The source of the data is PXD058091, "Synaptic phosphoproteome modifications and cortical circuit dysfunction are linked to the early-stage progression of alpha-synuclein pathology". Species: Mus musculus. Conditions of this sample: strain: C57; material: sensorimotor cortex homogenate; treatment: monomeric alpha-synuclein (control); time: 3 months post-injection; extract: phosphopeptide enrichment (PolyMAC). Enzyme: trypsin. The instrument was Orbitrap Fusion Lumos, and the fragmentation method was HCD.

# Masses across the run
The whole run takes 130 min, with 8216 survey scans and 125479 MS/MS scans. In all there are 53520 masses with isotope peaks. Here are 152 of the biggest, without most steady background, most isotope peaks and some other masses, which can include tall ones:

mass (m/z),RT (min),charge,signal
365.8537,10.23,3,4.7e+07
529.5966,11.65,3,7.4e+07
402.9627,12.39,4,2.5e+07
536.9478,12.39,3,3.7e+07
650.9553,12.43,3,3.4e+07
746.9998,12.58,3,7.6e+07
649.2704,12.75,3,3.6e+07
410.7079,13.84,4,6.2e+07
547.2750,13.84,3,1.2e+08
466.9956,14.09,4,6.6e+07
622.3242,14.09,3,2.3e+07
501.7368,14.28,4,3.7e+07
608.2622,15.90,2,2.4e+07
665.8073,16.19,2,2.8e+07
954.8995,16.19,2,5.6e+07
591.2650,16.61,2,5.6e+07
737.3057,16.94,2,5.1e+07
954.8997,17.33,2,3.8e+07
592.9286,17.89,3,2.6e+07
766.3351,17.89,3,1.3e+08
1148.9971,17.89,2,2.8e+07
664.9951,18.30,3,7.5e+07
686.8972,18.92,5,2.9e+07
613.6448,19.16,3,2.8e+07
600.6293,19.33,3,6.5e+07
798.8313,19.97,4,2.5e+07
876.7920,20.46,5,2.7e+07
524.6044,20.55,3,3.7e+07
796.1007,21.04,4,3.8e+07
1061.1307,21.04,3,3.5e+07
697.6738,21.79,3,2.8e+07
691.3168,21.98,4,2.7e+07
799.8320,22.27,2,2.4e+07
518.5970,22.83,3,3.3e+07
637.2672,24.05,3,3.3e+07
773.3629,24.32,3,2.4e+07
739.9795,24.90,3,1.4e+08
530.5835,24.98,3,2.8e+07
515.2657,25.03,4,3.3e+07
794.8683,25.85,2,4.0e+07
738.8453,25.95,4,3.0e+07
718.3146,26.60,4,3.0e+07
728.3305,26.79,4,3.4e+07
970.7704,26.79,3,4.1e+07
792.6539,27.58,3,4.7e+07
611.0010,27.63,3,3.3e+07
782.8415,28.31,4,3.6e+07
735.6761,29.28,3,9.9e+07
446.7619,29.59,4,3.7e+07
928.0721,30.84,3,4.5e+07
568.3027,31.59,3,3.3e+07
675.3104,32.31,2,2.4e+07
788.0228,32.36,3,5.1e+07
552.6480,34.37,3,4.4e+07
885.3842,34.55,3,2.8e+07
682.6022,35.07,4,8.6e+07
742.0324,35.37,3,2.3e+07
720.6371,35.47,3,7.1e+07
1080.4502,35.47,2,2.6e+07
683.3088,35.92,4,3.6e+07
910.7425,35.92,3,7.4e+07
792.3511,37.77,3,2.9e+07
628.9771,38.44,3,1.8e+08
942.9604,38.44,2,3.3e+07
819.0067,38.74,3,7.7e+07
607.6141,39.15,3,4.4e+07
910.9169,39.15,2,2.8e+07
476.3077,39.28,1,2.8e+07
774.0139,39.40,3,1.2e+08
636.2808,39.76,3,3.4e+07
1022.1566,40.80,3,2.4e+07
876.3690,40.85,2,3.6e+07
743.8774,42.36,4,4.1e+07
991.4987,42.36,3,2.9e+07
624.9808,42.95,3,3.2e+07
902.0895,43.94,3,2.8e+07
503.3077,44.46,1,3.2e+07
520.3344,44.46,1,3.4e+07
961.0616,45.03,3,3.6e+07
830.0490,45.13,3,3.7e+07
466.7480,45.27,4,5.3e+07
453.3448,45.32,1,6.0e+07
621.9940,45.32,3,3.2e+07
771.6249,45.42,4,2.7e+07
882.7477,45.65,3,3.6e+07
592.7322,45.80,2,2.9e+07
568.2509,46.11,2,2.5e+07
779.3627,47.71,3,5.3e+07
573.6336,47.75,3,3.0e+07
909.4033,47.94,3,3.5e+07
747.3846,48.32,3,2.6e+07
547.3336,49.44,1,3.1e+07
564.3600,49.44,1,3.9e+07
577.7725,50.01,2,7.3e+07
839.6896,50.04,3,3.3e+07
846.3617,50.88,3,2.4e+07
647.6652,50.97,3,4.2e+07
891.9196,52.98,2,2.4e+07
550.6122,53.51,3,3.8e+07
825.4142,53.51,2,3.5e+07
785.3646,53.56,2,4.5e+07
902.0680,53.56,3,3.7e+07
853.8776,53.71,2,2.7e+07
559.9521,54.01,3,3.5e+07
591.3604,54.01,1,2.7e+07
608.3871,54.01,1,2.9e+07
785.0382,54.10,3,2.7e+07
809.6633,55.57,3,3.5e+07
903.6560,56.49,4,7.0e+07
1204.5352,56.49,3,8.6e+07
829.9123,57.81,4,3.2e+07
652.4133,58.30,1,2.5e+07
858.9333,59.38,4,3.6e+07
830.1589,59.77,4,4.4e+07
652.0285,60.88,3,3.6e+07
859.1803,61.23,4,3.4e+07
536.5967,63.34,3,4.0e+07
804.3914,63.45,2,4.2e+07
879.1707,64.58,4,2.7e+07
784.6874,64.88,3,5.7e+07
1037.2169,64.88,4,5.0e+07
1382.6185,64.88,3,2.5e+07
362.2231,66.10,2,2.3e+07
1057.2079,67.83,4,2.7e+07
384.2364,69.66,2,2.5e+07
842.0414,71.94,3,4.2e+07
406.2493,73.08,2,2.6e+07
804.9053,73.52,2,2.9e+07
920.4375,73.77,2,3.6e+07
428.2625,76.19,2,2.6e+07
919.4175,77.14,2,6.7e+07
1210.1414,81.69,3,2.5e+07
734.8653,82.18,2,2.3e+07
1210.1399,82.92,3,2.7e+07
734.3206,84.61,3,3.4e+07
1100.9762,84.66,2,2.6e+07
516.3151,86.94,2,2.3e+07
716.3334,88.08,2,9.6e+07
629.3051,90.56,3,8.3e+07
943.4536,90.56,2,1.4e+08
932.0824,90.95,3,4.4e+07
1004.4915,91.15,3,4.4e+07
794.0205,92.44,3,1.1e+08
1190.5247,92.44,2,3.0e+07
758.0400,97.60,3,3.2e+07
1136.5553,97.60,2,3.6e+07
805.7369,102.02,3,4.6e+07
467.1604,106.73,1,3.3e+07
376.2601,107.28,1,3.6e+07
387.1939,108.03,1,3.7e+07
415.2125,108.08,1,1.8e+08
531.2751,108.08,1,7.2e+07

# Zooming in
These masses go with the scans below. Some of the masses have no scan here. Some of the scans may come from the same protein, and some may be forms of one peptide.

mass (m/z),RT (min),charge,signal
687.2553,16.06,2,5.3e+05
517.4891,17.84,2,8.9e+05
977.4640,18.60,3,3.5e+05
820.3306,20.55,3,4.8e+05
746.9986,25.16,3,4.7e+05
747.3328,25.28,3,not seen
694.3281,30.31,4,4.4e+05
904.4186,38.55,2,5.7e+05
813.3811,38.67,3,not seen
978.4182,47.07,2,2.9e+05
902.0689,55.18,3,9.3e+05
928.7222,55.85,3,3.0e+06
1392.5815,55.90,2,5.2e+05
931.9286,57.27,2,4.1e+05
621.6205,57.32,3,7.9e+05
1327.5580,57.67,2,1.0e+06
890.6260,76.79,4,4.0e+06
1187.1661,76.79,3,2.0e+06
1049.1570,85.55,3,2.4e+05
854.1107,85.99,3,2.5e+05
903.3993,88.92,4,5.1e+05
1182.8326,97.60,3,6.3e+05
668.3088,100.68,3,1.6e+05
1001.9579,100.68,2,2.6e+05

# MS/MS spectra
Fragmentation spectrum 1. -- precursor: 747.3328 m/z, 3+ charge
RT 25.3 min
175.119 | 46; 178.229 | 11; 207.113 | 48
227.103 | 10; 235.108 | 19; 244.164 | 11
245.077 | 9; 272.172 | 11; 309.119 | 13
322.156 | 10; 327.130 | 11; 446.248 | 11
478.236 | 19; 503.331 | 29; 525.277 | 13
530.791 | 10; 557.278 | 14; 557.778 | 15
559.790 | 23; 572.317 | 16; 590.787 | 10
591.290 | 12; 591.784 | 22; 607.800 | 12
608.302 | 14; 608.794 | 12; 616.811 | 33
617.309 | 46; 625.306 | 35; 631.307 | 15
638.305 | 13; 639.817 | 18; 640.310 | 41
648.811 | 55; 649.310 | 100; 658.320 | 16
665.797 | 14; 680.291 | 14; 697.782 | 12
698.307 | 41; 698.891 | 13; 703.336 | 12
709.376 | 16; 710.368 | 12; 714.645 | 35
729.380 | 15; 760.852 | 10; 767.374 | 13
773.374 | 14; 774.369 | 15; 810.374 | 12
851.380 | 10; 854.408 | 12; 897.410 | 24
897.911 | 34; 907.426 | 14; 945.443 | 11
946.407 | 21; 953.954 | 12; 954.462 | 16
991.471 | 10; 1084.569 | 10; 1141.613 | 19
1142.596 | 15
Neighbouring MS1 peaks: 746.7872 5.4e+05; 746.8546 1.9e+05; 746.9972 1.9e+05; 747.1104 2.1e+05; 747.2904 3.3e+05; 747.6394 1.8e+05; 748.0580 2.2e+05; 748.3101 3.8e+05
Peak labels: y1+ +R = 175.12, y2+ +P = 272.17, y5+ +HES = 625.31, y10++ = 591.78, y11++ +P = 640.31, y17++ = 946.41, b2+ +SF = 235.11, y11-H2O++ = 631.31, y15-H3PO4++ = 810.37, y17-H3PO4++ = 897.41, y18-H3PO4++ = 953.95, a2+ = 207.11, y17-H3PO4++ isotope = 897.91, y18-H3PO4++ isotope = 954.46
Proposed peptide: SFISSS[Phospho]PSSPSRAQDHESPR at M+1 (about even, 50%); else SFISSSPSS[Phospho]PSRAQDHESPR at M+1 (less likely, 20%); else SFISSSPS[Phospho]SPSRAQDHESPR at M+1 (less likely, 10%); else anything else (less likely, 20%)
The peaks do not settle the modification site.
Protein: a variant or close relative of Sorbin and SH3 domain-containing protein 2 (Sorbs2, Q3UTJ2), if the peptide is right

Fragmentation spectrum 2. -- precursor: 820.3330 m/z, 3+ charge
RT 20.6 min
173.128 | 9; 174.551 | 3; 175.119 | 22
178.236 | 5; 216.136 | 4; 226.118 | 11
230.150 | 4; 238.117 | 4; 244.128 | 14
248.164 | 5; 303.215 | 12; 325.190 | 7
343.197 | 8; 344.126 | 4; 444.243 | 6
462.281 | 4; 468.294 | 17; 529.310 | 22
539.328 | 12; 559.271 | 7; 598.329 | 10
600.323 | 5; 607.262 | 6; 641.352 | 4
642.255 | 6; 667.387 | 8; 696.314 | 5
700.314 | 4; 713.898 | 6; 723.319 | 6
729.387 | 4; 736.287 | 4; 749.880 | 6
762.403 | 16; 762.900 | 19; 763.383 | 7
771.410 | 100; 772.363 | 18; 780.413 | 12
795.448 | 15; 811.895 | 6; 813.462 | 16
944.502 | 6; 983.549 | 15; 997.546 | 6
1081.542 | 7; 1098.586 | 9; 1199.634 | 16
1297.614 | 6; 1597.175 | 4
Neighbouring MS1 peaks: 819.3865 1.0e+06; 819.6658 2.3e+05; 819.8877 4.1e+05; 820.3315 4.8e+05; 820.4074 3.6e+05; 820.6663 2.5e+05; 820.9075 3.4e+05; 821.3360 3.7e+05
Peak labels: none made
Proposed peptide: none found

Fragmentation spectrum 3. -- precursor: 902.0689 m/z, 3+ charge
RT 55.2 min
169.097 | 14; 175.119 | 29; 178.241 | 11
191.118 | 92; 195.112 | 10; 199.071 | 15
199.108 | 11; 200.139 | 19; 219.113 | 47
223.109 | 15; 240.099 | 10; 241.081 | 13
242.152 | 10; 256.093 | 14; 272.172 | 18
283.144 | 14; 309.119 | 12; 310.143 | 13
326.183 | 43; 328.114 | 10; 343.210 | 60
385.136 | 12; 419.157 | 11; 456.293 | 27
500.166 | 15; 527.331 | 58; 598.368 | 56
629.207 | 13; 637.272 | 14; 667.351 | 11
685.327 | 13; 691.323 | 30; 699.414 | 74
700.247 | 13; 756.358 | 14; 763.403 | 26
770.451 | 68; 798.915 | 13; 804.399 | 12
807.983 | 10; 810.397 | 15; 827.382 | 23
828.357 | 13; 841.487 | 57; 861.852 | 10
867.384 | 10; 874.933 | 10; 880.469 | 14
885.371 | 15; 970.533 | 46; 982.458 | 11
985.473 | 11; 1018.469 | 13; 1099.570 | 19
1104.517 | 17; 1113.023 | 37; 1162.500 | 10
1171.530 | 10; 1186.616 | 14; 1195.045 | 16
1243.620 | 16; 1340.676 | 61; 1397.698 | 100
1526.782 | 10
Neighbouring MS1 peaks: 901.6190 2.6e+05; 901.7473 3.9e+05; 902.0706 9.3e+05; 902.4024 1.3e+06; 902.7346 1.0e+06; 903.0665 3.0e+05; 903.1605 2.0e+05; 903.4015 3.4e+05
Peak labels: y1+ +R = 175.12, y3+ +PA = 343.21, y4+ +L = 456.29, y5+ +A = 527.33, y6+ +A = 598.37, y7+ +T = 699.41, y8+ +A = 770.45, y9+ +A = 841.49, y10+ +E = 970.53, y11+ +E = 1099.57, y12+ +S = 1186.62, y13+ +G = 1243.62, y14+ +P = 1340.68, y15+ +G = 1397.70, y16++ +K = 763.40, y17++ +A = 798.92, y20++ +EDE = 985.47, b2+ +AF = 219.11, y3-NH3+ = 326.18, y23-H3PO4++ = 1113.02, a2+ = 191.12, internal PA = 169.10, internal AK = 200.14
Proposed peptide: AFYGS[Phospho]EEDEAKGPGSEEAATAALPAR (almost certain, 99%)
Protein: AP-3 complex subunit beta-2 (Ap3b2, Q9JME5)

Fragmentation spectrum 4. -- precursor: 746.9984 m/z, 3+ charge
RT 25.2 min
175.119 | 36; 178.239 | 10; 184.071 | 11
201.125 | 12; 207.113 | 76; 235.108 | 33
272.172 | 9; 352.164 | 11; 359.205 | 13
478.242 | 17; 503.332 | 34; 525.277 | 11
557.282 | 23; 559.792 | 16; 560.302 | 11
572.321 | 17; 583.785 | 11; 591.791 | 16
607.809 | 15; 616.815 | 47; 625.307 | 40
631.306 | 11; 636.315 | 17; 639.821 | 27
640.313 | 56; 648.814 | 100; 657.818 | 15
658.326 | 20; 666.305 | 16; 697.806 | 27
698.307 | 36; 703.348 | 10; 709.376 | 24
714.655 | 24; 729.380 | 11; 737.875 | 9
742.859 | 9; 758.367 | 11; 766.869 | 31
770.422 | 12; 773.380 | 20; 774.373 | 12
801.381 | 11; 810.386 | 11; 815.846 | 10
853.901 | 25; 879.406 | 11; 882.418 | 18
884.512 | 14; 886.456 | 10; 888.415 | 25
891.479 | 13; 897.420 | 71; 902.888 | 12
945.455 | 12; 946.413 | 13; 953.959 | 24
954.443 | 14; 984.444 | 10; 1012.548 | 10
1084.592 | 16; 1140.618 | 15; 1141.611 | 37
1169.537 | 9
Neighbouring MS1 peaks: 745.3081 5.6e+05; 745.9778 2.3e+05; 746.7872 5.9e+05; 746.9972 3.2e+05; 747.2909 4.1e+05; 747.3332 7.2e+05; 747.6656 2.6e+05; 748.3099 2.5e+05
Peak labels: y1+ +R = 175.12, y2+ +P = 272.17, y3+ +S = 359.21, y5+ +HE = 625.31, y10++ = 591.79, y11++ +P = 640.31, y14++ +PSS[Phospho] = 815.85, y16++ +SS = 902.89, b2+ +SF = 235.11, y11-H2O++ = 631.31, y14-H3PO4++ = 766.87, y15-H3PO4++ = 810.39, y16-H3PO4++ = 853.90, y17-H3PO4++ = 897.42, y18-H3PO4++ = 953.96, a2+ = 207.11
Proposed peptide: SFISSSPSS[Phospho]PSRAQDHESPR (more likely than not, 70%); else SFISSSPS[Phospho]SPSRAQDHESPR (less likely, 25%)
The peaks do not settle the modification site.
Protein: a variant or close relative of Sorbin and SH3 domain-containing protein 2 (Sorbs2, Q3UTJ2)

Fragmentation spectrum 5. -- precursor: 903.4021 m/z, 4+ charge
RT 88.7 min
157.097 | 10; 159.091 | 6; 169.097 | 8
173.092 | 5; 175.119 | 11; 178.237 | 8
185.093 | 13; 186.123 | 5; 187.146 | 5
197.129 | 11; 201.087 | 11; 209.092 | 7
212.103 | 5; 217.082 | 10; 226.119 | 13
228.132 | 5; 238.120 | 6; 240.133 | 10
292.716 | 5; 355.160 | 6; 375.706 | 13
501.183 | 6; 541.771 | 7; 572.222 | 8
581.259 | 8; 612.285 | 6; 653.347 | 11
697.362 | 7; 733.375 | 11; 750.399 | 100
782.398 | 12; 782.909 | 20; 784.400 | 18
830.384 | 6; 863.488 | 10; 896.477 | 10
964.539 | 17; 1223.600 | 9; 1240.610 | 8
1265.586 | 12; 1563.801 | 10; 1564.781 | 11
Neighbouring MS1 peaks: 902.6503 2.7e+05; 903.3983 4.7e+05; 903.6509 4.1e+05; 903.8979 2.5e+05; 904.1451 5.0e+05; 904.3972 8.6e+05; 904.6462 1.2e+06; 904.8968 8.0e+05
Peak labels: y1+ +R = 175.12, y5+ = 653.35, y6+ +P = 750.40, y6++ = 375.71, y7+ +L = 863.49, y8+ +T = 964.54, b2+ +SP = 185.09, b7+ = 784.40, y6-NH3+ = 733.38, a2+ = 157.10, internal AT = 173.09, internal GK = 186.12, internal PN = 212.10, imm W = 159.09
Proposed peptide: SPWGKLDPYDS[Phospho]S[Phospho]EDDKEYVGFATLPNQVHR (less likely, 15%); else SPWGKLDPYDS[Phospho]SEDDKEY[Phospho]VGFATLPNQVHR (less likely, 10%); else SPWGKLDPYDSS[Phospho]EDDKEY[Phospho]VGFATLPNQVHR (less likely, 10%); else SPWGKLDPY[Phospho]DSS[Phospho]EDDKEYVGFATLPNQVHR (less likely, 10%); else anything else (about even, 55%)
The peaks do not settle the modification site.
Protein: Septin-4 (Septin4, P28661), if the peptide is right

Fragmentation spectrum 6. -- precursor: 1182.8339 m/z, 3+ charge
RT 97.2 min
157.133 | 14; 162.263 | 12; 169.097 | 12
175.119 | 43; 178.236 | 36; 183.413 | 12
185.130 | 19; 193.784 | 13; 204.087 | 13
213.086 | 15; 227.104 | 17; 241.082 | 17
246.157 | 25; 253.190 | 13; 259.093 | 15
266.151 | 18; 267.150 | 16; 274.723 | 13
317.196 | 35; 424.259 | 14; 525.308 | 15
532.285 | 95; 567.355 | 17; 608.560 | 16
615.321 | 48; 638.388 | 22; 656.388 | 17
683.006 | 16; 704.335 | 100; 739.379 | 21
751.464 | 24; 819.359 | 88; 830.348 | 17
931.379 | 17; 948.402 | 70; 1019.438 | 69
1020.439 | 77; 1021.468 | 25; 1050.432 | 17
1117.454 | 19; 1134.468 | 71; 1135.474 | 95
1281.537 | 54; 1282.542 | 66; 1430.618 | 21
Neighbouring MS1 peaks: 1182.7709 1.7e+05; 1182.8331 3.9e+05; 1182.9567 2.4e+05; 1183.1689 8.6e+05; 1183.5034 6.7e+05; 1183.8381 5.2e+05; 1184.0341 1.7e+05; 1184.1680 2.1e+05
Peak labels: y1+ +R = 175.12, y2+ +A = 246.16, y3+ +A = 317.20, y5+ +SQ = 532.29, y7+ +GD = 704.34, y8+ +D = 819.36, y9+ +E = 948.40, y10+ +A = 1019.44, y11+ +D = 1134.47, y12+ +F = 1281.54, b2+ +AL = 185.13, y9-NH3+ = 931.38, y11-NH3+ = 1117.45, b6-H3PO4+ = 525.31, b7-H3PO4+ = 638.39, b8-H3PO4+ = 751.46, a2+ = 157.13, internal EE-H2O = 241.08, internal EE = 259.09, y10+ isotope = 1020.44, y11+ isotope = 1135.47, y12+ isotope = 1282.54
Proposed peptide: ALLGTS[Phospho]LLLDGVES[Phospho]ESDEEFFDAEDGDSQAAR (less likely, 25%); else ALLGTS[Phospho]LLLDGVESES[Phospho]DEEFFDAEDGDSQAAR (less likely, 25%); else ALLGTSLLLDGVES[Phospho]ES[Phospho]DEEFFDAEDGDSQAAR (less likely, 20%); else ALLGT[Phospho]SLLLDGVES[Phospho]ESDEEFFDAEDGDSQAAR (less likely, 10%); else anything else (less likely, 20%)
The peaks do not settle the modification site.
Protein: Intermembrane lipid transfer protein VPS13C (Vps13c, Q8BX70), if the peptide is right

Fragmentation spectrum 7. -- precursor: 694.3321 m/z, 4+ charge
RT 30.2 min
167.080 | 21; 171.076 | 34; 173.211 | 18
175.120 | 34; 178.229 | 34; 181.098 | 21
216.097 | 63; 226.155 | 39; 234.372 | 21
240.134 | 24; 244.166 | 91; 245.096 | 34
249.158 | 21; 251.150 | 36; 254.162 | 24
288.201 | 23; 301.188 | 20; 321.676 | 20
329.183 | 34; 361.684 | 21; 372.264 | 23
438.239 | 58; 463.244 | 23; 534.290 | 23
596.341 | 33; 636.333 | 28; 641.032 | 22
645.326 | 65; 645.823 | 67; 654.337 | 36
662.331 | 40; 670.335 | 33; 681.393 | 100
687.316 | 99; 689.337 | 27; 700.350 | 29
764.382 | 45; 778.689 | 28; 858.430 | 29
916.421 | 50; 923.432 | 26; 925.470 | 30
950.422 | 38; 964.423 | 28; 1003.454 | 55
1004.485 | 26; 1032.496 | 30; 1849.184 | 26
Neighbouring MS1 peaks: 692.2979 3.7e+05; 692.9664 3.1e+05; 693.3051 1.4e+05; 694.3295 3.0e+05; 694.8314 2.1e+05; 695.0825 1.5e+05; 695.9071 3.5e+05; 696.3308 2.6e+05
Peak labels: y2+ +PK = 244.17, y3+ +K = 372.26, y6+ +PPD = 681.39, y8++ +PM[Oxidation] = 463.24, y13++ = 764.38, y15++ +ST = 858.43, b3+ +SGA = 216.10, b4+ +I = 329.18, y2-H2O+ = 226.16, a4+ = 301.19
Proposed peptide: SGAILHSS[Phospho]PESTSHQLHPM[Oxidation]PPDKPK (more likely than not, 75%); else SGAILHS[Phospho]SPESTSHQLHPM[Oxidation]PPDKPK (less likely, 15%)
The peaks do not settle the modification site.
Protein: Leucine zipper putative tumor suppressor 1 (Lzts1, P60853)

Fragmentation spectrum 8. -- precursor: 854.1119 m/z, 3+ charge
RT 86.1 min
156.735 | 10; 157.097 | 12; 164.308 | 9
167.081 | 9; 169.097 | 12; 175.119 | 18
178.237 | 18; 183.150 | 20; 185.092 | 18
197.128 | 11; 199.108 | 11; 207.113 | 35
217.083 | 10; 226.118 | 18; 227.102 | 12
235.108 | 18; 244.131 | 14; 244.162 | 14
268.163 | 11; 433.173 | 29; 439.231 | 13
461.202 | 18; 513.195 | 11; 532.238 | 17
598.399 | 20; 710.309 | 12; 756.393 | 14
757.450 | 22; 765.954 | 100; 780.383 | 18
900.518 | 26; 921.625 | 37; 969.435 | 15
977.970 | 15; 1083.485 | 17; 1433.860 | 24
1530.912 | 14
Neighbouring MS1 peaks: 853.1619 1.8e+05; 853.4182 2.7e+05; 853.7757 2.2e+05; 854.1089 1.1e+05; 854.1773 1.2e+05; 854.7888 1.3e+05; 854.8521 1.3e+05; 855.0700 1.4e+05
Peak labels: y2+ +PK = 244.16, y5+ +VVR = 598.40, y8+ +PLL = 921.63, y13+ = 1433.86, y14+ +P = 1530.91, y14++ = 765.95, b2+ +SF = 235.11, y14-NH3++ = 757.45, y18-NH3++ = 900.52, b4-H3PO4+ = 433.17, b5-H3PO4+ = 532.24, a2+ = 207.11, internal TP = 199.11, internal EP = 227.10
Proposed peptide: SFDT[Phospho]VIGAGTPPGQTEPLLVVRPK at M+1 (about even, 45%); else SFDTVIGAGT[Phospho]PPGQTEPLLVVRPK at M+1 (about even, 40%); else anything else (less likely, 15%)
The peaks do not settle the modification site.
Protein: Pecanex-like protein 3 (Pcnx3, Q8VI59)

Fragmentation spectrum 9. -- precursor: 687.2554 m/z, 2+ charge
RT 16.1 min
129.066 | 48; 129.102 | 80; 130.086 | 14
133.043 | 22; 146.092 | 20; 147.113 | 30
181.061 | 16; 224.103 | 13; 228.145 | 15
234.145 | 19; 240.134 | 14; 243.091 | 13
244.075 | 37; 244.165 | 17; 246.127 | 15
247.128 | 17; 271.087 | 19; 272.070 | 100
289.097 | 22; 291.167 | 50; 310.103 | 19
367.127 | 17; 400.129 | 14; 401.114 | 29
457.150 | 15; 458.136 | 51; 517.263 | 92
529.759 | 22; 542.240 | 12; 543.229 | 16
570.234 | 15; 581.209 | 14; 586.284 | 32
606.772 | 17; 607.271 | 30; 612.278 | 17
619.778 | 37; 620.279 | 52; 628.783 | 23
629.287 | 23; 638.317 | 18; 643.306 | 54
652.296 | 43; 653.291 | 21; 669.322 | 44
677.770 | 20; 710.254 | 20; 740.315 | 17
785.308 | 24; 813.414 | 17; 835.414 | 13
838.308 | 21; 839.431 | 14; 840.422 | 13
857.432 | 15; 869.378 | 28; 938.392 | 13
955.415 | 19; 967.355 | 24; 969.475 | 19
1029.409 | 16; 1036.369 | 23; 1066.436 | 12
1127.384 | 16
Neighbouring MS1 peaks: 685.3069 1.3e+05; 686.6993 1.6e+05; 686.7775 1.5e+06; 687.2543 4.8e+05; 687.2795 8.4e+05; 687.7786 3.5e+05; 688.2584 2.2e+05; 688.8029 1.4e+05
Peak labels: y2+ +LD = 247.13, b2+ +RA = 228.15, b5+ +S[Phospho]GE = 581.21, b6+ +E = 710.25, b7+ +Q = 838.31, b8+ +E = 967.36, b9+ +C[Carbamidomethyl] = 1127.38, b6-H3PO4+ = 612.28, b8-H3PO4+ = 869.38, b9-H3PO4+ = 1029.41, imm C(cam) = 133.04
Proposed peptide: RAS[Phospho]GEEQEC[Carbamidomethyl]LD (highly likely, 90%)
Protein: Purine-rich element-binding protein gamma (Purg, Q8R4E6)

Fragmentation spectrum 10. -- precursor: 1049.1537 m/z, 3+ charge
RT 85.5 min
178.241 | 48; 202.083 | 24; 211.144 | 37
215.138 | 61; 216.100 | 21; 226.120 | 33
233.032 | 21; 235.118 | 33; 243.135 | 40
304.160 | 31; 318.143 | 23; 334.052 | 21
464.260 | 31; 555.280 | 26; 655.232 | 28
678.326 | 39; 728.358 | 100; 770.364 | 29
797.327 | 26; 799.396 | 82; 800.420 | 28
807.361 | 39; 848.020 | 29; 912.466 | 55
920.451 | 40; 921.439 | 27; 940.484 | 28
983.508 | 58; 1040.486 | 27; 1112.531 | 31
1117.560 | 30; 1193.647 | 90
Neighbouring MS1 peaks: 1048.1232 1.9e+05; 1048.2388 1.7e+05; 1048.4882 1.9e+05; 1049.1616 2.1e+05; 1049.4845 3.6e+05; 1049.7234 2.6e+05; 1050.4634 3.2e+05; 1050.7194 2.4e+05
Peak labels: y2+ +ER = 304.16, y6+ = 728.36, y7+ +A = 799.40, y8+ +L = 912.47, y9+ +A = 983.51, y11+ +PL = 1193.65, b7-NH3+ = 655.23, a2+ = 216.10
Proposed peptide: QN[Deamidated]GDANAVLS[Phospho]DEEGAGLTQPLALAPTPEER at M+1 (about even, 50%); else QNGDAN[Deamidated]AVLS[Phospho]DEEGAGLTQPLALAPTPEER at M+1 (less likely, 10%); else anything else (about even, 40%)
Protein: Voltage-gated potassium channel KCNC4 (Kcnc4, Q8R1C0), if the peptide is right

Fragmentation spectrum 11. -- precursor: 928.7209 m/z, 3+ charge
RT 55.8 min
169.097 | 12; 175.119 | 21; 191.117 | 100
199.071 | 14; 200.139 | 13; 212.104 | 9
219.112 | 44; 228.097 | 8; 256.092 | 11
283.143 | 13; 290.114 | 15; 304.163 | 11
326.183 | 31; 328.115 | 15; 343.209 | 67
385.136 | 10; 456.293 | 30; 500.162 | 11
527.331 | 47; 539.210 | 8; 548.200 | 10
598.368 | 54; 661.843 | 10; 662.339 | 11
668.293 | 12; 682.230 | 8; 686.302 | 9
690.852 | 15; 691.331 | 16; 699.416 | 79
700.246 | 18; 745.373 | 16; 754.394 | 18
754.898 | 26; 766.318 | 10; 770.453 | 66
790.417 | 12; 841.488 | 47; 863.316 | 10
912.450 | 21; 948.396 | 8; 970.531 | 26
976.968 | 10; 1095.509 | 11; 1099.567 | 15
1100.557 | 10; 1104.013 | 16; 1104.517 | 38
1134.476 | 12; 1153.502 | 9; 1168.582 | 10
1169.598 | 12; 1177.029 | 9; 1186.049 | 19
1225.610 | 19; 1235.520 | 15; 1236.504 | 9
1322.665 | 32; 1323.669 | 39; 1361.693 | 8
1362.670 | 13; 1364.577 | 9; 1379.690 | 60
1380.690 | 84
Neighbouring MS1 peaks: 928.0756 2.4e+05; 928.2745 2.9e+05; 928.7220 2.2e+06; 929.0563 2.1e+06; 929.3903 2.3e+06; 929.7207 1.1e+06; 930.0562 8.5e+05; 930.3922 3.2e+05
Against scan 3, the neutral mass is about 79.96 Da heavier. The peaks in common include that scan's y4+, y5+, y6+, y7+, y8+, y9+, y10+ and y11+.
Peak labels: y1+ +R = 175.12, y3+ +PA = 343.21, y4+ +L = 456.29, y5+ +A = 527.33, y6+ +A = 598.37, y7+ +T = 699.42, y8+ +A = 770.45, y9+ +A = 841.49, y10+ +E = 970.53, y11+ +E = 1099.57, b2+ +AF = 219.11, y3-NH3+ = 326.18, y13-H3PO4+ = 1225.61, y14-H3PO4+ = 1322.67, y14-H3PO4++ = 661.84, y15-H3PO4+ = 1379.69, y16-H3PO4++ = 754.39, a2+ = 191.12, internal PA = 169.10, internal AK = 200.14, internal GPG = 212.10, y14-H3PO4++ isotope = 662.34, y16-H3PO4++ isotope = 754.90, y14-H3PO4+ isotope = 1323.67, y15-H3PO4+ isotope = 1380.69
Proposed peptide: AFYGS[Phospho]EEDEAKGPGS[Phospho]EEAATAALPAR (highly likely, 95%); else AFY[Phospho]GSEEDEAKGPGS[Phospho]EEAATAALPAR (less likely, 5%)
The peaks do not settle the modification site.
Protein: AP-3 complex subunit beta-2 (Ap3b2, Q9JME5)

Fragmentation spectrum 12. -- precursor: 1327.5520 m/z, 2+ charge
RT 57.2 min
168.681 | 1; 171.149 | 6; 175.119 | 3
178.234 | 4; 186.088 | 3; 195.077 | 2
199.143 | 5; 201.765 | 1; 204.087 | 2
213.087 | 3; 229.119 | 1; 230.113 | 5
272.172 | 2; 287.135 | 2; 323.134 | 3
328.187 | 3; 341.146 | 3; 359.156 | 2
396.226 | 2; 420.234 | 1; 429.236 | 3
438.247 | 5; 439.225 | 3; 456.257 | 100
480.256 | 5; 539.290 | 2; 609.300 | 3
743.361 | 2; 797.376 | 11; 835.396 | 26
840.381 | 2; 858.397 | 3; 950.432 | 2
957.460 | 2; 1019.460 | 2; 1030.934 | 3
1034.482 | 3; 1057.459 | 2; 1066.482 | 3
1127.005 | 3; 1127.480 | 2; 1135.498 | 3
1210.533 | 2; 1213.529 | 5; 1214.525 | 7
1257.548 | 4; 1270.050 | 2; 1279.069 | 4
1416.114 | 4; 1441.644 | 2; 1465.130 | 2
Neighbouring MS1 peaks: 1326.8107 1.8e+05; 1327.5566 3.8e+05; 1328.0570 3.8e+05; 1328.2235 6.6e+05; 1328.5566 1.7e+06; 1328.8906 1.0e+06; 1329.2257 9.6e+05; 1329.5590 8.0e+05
Peak labels: y1+ +R = 175.12, y4+ +SFA = 480.26, y5+ +E = 609.30, y7+ +PE = 835.40, y8+ +D = 950.43, b2+ +GQ = 186.09, b3+ +T = 287.14, y9-H3PO4+ = 1019.46, y11-H3PO4+ = 1213.53, y13-H3PO4+ = 1441.64, y21-H3PO4++ = 1135.50, y11-H3PO4+ isotope = 1214.53
Proposed peptide: GQTPLTEGSEDLDGHS[Phospho]DPEESFAR (highly likely, 90%)
Protein: Reticulophagy regulator 3 (Retreg3, Q9CQV4)

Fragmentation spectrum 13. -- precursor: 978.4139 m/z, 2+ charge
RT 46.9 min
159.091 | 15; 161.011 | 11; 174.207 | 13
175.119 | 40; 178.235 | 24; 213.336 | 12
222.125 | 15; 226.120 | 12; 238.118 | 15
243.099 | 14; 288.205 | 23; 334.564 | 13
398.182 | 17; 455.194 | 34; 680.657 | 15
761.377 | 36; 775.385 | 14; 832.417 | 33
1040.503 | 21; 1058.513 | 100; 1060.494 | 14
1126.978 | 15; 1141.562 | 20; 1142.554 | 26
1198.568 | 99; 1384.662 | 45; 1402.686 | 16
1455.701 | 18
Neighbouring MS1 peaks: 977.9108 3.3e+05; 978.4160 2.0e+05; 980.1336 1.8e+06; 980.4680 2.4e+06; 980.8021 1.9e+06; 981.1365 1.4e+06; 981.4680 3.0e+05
Peak labels: y1+ +R = 175.12, y2+ +L = 288.21, y6+ = 761.38, y7+ +A = 832.42, y9+ +PE = 1058.51, y9-H2O+ = 1040.50, y10-H3PO4+ = 1141.56, y11-H3PO4+ = 1198.57, y12-H3PO4+ = 1384.66, y13-H3PO4+ = 1455.70, b6-H2O+ = 455.19, imm W = 159.09
Proposed peptide: SEGGAAWGT[Phospho]PEASQEELR at M+1 (highly likely, 95%)
Protein: Striated muscle-specific serine/threonine-protein kinase (Speg, Q62407)

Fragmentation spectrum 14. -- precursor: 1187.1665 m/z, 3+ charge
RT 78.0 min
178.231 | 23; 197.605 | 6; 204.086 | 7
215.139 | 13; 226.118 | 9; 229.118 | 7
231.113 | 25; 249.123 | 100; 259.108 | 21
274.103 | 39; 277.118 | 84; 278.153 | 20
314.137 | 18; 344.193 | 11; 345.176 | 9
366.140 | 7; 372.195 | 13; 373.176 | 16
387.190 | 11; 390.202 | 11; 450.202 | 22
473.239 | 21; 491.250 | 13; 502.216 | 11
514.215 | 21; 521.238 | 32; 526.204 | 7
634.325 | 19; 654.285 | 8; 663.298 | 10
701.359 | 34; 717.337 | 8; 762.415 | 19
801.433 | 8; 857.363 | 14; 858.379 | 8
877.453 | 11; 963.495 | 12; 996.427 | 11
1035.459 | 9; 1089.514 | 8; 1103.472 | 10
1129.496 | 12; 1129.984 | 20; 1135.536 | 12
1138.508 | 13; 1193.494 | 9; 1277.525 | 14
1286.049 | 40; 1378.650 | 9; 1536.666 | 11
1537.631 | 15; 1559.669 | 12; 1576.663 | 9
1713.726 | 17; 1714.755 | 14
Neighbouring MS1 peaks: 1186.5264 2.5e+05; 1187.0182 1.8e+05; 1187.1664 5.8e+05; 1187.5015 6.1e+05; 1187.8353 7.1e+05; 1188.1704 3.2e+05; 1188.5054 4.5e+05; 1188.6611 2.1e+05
Peak labels: y2+ +MK = 278.15, y4+ +GD = 450.20, y5+ +A = 521.24, y6+ +L = 634.33, y7+ +K = 762.42, y8+ +D = 877.45, y10+ +EE = 1135.54, b2+ +EF = 277.12, b3+ +I = 390.20, b4+ +T = 491.25, b6+ +GD = 663.30, b10+ = 1089.51, y14-H3PO4+ = 1576.66, y15-H3PO4+ = 1713.73, y15-H3PO4++ = 857.36, y20-H3PO4++ = 1129.50, y23-H3PO4++ = 1286.05, y28-H3PO4++ = 1536.67, b2-H2O+ = 259.11, b3-H2O+ = 372.20, b4-H2O+ = 473.24, a2+ = 249.12, internal IT = 215.14, internal VE = 229.12, internal TGD = 274.10, internal PTD = 314.14, internal ITGD = 387.19, internal EEDK = 502.22, internal PTDAE = 514.22
Proposed peptide: EFITGDVEPTDAESAWHS[Phospho]ENEEEDKLAGDMK (almost certain, 98%)
Protein: Nucleosome assembly protein 1-like 4 (Nap1l4, Q78ZA7)

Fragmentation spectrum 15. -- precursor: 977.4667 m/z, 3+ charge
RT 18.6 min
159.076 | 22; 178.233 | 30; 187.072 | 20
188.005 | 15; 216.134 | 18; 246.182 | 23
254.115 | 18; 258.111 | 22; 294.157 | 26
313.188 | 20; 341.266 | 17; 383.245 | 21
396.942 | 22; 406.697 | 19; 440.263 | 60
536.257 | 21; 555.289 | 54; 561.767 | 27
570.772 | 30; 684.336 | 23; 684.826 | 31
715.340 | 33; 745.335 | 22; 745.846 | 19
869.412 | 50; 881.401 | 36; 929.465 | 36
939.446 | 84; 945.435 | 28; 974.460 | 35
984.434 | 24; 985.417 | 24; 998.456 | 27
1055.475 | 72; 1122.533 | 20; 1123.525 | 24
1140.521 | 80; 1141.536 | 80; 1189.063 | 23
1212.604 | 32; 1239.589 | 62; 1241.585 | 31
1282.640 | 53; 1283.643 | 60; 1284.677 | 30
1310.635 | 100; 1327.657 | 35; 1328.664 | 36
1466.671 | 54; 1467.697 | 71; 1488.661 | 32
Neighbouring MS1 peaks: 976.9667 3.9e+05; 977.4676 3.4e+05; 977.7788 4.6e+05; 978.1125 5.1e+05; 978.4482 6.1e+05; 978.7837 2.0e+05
Peak labels: y6++ = 406.70, y9+ +WIQ = 1239.59, y10++ +E = 684.83, y18++ = 1140.52, b16++ = 939.45, b19++ +IQY = 1141.54
Proposed peptide: LS[Phospho]GLSLPSFC[Carbamidomethyl]AVHLEWIQYC[Carbamidomethyl]ASRR (less likely, 30%); else LSGLS[Phospho]LPSFC[Carbamidomethyl]AVHLEWIQYC[Carbamidomethyl]ASRR (less likely, 20%); else anything else (about even, 50%)
The peaks do not settle the modification site.
Protein: Pecanex-like protein 3 (Pcnx3, Q8VI59), if the peptide is right

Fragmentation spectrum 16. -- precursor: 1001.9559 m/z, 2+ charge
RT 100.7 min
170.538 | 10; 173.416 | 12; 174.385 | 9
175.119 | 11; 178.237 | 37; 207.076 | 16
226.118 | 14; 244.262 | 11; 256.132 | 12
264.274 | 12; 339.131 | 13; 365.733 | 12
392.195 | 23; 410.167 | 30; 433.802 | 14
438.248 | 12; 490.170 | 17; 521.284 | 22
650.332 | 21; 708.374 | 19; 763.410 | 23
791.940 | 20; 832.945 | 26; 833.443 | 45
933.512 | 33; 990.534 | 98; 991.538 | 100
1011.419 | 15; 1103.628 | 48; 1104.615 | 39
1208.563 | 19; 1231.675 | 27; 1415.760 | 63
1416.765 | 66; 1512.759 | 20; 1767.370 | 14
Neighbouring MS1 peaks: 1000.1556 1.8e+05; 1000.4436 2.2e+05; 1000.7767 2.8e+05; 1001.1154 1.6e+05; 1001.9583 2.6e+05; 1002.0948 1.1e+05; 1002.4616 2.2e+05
Peak labels: y1+ +R = 175.12, y4+ +QFA = 521.28, y5+ +E = 650.33, y6+ +L = 763.41, y8+ +GL = 933.51, y9+ +G = 990.53, y10+ +I = 1103.63, y12+ +GA = 1231.68, y14+ +PS = 1415.76, b3-H3PO4+ = 226.12, b5-H3PO4+ = 490.17, y9+ isotope = 991.54, y14+ isotope = 1416.77
Proposed peptide: AAT[Phospho]PS[Phospho]PSGAIGGLLEQFAR (almost certain, 99%)
Protein: Phosphatidylinositol-3,5-bisphosphate 3-phosphatase MTMR14 (Mtmr14, Q8VEL2)

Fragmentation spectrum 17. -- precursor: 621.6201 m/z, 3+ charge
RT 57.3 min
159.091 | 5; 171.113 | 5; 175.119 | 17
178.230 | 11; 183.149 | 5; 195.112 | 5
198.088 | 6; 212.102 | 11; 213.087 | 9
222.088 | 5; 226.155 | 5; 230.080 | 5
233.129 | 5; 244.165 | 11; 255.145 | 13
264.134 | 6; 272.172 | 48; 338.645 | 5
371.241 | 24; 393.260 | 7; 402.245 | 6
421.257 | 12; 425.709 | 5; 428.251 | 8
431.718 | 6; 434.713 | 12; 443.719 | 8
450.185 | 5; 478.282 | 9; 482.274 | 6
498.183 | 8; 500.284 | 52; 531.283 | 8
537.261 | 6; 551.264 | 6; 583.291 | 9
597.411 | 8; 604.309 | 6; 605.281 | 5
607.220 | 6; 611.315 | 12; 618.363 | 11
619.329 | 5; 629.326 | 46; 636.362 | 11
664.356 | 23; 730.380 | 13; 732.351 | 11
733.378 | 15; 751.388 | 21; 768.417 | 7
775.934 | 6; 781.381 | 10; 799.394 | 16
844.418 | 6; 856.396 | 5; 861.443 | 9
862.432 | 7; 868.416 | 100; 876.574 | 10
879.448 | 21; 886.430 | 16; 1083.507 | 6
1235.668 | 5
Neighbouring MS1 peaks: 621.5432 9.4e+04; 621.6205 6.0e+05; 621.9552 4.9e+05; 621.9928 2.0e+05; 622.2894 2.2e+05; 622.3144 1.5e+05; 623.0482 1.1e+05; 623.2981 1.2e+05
Peak labels: y1+ +R = 175.12, y2+ +P = 272.17, y3+ +V = 371.24, y4+ +E = 500.28, y5+ +E = 629.33, y6+ +T = 730.38, b2+ +GL = 171.11, b4+ +LH = 421.26, b5+ +G = 478.28, b6+ +W = 664.36, b7+ +S = 751.39, b8+ +Q = 879.45, y2-NH3+ = 255.15, y4-H2O+ = 482.27, y5-H2O+ = 611.32, y7-H3PO4+ = 799.39, y8-H3PO4+ = 886.43, y8-H3PO4++ = 443.72, y10-H3PO4++ = 551.26, b7-H2O+ = 733.38, b8-H2O+ = 861.44, b8-NH3++ = 431.72, a4+ = 393.26, a6+ = 636.36, imm W = 159.09
Proposed peptide: GLLHGWSQSS[Phospho]TEEVPR (highly likely, 90%); else GLLHGWSQS[Phospho]STEEVPR (less likely, 10%)
The peaks do not settle the modification site.
Protein: Sorbin and SH3 domain-containing protein 2 (Sorbs2, Q3UTJ2)

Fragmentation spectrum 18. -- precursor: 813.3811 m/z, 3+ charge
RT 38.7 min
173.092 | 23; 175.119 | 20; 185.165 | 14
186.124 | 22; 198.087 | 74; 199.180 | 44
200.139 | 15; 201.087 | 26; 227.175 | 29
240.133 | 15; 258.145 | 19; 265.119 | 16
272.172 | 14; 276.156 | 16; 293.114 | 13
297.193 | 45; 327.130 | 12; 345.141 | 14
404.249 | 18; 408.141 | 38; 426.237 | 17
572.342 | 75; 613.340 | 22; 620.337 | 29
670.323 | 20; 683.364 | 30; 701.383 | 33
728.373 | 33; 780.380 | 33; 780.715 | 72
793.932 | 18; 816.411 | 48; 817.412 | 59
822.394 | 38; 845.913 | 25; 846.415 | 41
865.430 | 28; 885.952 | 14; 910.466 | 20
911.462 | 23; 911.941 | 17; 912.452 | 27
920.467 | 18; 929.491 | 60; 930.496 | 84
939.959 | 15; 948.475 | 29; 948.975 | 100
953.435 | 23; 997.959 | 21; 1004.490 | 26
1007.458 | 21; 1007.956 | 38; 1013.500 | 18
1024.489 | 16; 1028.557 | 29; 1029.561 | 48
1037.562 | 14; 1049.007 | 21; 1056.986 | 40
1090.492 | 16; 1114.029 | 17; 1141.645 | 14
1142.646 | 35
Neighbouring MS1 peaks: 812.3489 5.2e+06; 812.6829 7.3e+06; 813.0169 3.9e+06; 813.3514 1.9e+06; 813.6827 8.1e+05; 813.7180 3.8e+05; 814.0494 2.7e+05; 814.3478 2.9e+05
Peak labels: none made
Proposed peptide: no reliable match

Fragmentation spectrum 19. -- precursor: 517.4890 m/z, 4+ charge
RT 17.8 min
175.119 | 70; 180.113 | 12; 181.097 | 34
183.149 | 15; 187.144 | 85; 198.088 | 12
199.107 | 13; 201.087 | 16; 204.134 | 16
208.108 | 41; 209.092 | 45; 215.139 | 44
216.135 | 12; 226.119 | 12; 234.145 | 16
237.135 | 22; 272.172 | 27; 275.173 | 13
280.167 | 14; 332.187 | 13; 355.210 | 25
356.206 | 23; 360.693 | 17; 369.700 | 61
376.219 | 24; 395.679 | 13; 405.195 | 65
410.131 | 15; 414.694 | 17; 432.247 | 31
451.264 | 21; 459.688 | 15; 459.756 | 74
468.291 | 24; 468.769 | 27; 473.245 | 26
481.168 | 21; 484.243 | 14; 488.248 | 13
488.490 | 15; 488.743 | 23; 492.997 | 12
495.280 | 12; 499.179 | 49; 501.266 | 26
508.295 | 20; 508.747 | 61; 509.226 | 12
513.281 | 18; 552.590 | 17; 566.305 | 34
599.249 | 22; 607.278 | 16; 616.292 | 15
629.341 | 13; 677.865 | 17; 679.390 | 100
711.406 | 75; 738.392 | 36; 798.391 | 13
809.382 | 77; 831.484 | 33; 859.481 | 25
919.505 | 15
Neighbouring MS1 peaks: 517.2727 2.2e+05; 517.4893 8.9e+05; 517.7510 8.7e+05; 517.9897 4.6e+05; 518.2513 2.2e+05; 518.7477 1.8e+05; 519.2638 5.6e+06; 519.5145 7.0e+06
Peak labels: y2+ +GK = 204.13, y3+ +A = 275.17, y4+ +T = 376.22, y5+ +H = 513.28, y7+ +PQ = 738.39, y7++ = 369.70, b2+ +TL = 215.14, b4+ +VH = 451.26, y7-H2O++ = 360.69, b8-H3PO4+ = 809.38, b8-H3PO4++ = 405.20, b12-H3PO4++ = 616.29, a2+ = 187.14, p-H3PO4++++ = 493.00
Proposed peptide: TLVHSSS[Phospho]DGHIDPQHTAGK (about even, 40%); else TLVHSS[Phospho]SDGHIDPQHTAGK (less likely, 25%); else TLVHS[Phospho]SSDGHIDPQHTAGK (less likely, 25%)
The peaks do not settle the modification site.
Protein: TGF-beta-activated kinase 1 and MAP3K7-binding protein 3 (Tab3, Q571K4)

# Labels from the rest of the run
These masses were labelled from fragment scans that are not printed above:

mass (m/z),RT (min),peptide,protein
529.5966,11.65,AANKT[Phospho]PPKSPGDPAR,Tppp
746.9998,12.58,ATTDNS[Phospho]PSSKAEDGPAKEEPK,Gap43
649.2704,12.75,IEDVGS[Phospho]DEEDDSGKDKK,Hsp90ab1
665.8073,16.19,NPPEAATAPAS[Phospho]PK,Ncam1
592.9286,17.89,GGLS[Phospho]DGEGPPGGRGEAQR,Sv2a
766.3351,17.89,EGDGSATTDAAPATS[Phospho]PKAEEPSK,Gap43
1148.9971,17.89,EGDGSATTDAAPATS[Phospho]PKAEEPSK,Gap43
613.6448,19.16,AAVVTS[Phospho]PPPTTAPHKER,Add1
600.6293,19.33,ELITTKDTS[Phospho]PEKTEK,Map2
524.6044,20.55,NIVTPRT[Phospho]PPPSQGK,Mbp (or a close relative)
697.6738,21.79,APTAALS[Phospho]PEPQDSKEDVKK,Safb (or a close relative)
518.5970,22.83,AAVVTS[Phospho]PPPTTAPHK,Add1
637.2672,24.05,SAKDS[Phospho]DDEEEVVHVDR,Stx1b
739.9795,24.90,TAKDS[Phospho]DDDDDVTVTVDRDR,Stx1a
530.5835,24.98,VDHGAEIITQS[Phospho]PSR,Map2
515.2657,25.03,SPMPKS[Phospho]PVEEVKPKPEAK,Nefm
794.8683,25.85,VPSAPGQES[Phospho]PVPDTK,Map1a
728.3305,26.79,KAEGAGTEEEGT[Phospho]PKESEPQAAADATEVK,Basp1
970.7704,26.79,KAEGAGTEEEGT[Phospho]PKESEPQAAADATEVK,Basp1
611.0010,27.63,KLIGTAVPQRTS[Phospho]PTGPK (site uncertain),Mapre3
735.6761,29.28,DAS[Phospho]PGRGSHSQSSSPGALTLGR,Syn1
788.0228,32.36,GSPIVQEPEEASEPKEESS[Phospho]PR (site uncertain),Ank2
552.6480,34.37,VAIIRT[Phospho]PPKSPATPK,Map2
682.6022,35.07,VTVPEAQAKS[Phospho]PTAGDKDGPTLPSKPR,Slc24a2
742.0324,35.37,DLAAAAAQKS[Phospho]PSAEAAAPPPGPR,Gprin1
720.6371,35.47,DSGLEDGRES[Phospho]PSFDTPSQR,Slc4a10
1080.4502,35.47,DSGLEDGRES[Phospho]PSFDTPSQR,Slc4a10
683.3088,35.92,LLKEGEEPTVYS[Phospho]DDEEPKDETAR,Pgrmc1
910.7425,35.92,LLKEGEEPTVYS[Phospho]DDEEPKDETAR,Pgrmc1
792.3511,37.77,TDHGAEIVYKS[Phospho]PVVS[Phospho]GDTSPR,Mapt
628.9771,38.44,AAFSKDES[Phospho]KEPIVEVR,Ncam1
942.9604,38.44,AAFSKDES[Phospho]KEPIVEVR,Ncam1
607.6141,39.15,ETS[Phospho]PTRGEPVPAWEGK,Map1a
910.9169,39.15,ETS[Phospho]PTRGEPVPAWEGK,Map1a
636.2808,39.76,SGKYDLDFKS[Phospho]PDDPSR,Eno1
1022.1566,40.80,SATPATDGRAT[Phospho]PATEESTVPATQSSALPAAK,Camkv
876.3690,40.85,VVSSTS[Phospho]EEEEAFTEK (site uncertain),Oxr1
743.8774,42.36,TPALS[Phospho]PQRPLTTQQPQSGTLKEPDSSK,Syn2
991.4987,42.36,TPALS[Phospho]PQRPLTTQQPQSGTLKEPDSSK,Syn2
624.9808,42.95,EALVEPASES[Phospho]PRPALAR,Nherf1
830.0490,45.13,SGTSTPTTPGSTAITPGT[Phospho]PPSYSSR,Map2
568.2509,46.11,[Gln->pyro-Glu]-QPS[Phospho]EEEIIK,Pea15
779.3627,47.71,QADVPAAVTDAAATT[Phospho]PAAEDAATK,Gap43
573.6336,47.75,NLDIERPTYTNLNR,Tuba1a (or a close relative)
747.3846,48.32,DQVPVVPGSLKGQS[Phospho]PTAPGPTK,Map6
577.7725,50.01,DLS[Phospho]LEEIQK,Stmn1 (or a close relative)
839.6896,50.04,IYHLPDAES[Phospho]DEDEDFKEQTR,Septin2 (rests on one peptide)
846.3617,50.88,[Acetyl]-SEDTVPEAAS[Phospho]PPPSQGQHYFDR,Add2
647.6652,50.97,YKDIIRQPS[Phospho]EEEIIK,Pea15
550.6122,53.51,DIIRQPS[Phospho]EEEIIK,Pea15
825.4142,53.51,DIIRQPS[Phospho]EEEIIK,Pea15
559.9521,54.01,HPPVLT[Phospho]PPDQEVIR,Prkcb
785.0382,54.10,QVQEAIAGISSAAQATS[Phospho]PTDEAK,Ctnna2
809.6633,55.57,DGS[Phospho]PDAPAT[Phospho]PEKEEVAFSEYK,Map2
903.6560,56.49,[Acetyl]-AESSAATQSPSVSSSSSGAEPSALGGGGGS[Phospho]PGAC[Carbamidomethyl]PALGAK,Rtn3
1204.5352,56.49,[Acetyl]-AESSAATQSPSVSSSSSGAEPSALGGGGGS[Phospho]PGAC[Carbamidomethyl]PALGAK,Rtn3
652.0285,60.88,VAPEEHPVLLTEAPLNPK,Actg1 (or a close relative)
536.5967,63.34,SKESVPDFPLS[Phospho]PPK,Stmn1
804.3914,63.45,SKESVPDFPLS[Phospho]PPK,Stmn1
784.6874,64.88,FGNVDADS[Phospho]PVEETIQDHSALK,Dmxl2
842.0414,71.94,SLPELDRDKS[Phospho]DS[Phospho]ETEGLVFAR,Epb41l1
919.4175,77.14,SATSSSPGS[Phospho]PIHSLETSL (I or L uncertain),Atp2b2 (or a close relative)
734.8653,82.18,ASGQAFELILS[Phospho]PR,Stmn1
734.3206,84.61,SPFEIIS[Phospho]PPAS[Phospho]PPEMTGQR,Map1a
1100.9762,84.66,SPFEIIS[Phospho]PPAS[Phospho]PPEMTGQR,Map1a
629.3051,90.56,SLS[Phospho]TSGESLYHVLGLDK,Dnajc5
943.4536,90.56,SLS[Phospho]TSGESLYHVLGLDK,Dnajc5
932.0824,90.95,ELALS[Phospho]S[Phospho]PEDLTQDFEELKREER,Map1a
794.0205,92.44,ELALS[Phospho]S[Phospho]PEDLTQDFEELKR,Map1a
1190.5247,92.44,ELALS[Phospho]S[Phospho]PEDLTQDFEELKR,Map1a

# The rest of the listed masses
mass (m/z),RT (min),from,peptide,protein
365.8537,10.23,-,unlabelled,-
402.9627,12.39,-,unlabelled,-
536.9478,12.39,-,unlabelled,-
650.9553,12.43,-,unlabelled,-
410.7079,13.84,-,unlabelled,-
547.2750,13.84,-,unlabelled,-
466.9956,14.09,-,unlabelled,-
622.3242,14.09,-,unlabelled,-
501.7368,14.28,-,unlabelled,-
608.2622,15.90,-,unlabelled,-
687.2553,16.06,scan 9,RAS[Phospho]GEEQEC[Carbamidomethyl]LD,Purg
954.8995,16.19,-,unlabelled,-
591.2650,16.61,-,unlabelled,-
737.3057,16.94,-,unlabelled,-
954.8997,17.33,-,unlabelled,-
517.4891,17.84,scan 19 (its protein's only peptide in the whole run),TLVHSSS[Phospho]DGHIDPQHTAGK (site uncertain),Tab3 (rests on one peptide)
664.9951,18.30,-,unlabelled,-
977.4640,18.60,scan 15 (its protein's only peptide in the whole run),LS[Phospho]GLSLPSFC[Carbamidomethyl]AVHLEWIQYC[Carbamidomethyl]ASRR (only a guess),"Pcnx3, if the peptide is right (rests on one peptide)"
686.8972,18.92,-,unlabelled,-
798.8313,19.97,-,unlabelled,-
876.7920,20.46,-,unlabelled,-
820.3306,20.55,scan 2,unlabelled,-
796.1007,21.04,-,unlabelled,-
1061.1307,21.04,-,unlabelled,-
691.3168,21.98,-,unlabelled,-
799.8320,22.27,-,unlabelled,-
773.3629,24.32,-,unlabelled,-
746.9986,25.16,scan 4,SFISSSPSS[Phospho]PSRAQDHESPR (site uncertain),a variant or close relative of Sorbs2
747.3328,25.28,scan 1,SFISSS[Phospho]PSSPSRAQDHESPR at M+1 (uncertain),"a variant or close relative of Sorbs2, if the peptide is right"
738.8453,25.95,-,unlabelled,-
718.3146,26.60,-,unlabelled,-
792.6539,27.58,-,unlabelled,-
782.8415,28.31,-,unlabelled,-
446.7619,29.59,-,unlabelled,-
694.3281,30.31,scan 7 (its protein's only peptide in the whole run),SGAILHSS[Phospho]PESTSHQLHPM[Oxidation]PPDKPK (site uncertain),Lzts1 (rests on one peptide)
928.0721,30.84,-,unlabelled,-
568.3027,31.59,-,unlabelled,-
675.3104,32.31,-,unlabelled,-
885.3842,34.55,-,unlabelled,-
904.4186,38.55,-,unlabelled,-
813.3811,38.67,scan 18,unlabelled,-
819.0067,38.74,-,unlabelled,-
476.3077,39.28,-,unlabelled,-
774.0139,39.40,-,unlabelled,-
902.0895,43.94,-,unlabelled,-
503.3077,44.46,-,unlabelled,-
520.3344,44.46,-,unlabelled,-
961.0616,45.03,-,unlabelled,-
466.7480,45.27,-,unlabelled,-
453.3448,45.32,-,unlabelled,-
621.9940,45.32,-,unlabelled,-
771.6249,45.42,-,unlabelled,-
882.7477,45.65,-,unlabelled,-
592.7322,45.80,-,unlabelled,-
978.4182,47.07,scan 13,SEGGAAWGT[Phospho]PEASQEELR at M+1,Speg
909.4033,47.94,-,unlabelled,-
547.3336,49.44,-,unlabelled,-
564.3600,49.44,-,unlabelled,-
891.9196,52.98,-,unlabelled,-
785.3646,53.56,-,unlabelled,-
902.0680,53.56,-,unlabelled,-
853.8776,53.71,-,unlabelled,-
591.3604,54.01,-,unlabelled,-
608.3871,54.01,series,"likely an ethoxylated polymer, in a series with steps of C2H4O",-
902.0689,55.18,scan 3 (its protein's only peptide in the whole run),AFYGS[Phospho]EEDEAKGPGSEEAATAALPAR,Ap3b2 (rests on one peptide)
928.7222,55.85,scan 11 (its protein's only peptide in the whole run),AFYGS[Phospho]EEDEAKGPGS[Phospho]EEAATAALPAR (site uncertain),Ap3b2 (rests on one peptide)
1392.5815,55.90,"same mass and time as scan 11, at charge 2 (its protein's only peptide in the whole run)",AFYGS[Phospho]EEDEAKGPGS[Phospho]EEAATAALPAR (site uncertain),Ap3b2 (rests on one peptide)
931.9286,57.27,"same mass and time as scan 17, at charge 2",GLLHGWSQSS[Phospho]TEEVPR (site uncertain),Sorbs2
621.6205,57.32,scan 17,GLLHGWSQSS[Phospho]TEEVPR (site uncertain),Sorbs2
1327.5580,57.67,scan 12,GQTPLTEGSEDLDGHS[Phospho]DPEESFAR,Retreg3
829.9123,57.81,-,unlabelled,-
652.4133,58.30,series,"likely an ethoxylated polymer, in a series with steps of C2H4O",-
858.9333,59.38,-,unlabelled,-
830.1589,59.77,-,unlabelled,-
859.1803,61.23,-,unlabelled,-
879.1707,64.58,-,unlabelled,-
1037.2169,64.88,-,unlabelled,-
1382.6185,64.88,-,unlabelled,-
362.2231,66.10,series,"likely an ethoxylated polymer, in a series with steps of C2H4O",-
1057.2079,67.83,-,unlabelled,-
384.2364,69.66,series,"likely an ethoxylated polymer, in a series with steps of C2H4O",-
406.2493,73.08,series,"likely an ethoxylated polymer, in a series with steps of C2H4O",-
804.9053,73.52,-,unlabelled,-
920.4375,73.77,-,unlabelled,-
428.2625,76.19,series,"likely an ethoxylated polymer, in a series with steps of C2H4O",-
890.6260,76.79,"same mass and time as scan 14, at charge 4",EFITGDVEPTDAESAWHS[Phospho]ENEEEDKLAGDMK,Nap1l4
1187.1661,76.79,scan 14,EFITGDVEPTDAESAWHS[Phospho]ENEEEDKLAGDMK,Nap1l4
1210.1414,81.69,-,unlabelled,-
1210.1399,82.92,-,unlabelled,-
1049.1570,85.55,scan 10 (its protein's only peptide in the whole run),QN[Deamidated]GDANAVLS[Phospho]DEEGAGLTQPLALAPTPEER at M+1 (only a guess),"Kcnc4, if the peptide is right (rests on one peptide)"
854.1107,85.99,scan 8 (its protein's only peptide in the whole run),SFDT[Phospho]VIGAGTPPGQTEPLLVVRPK at M+1 (site uncertain),Pcnx3 (rests on one peptide)
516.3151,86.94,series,"likely an ethoxylated polymer, in a series with steps of C2H4O",-
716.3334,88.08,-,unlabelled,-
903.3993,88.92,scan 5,SPWGKLDPYDS[Phospho]S[Phospho]EDDKEYVGFATLPNQVHR (only a guess),"Septin4, if the peptide is right"
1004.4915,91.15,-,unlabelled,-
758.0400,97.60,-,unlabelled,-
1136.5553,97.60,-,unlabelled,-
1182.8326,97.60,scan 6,ALLGTS[Phospho]LLLDGVES[Phospho]ESDEEFFDAEDGDSQAAR (only a guess),"Vps13c, if the peptide is right"
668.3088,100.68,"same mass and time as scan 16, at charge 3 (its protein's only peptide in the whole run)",AAT[Phospho]PS[Phospho]PSGAIGGLLEQFAR,Mtmr14 (rests on one peptide)
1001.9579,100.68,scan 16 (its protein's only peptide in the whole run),AAT[Phospho]PS[Phospho]PSGAIGGLLEQFAR,Mtmr14 (rests on one peptide)
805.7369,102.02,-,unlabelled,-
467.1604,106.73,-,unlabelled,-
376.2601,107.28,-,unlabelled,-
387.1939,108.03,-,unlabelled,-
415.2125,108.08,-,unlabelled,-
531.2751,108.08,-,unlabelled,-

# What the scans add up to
- Scans 4 and 17: 2 peptides of Sorbin and SH3 domain-containing protein 2 (Sorbs2, Q3UTJ2) or of its close relatives. Scan 1 may belong here too.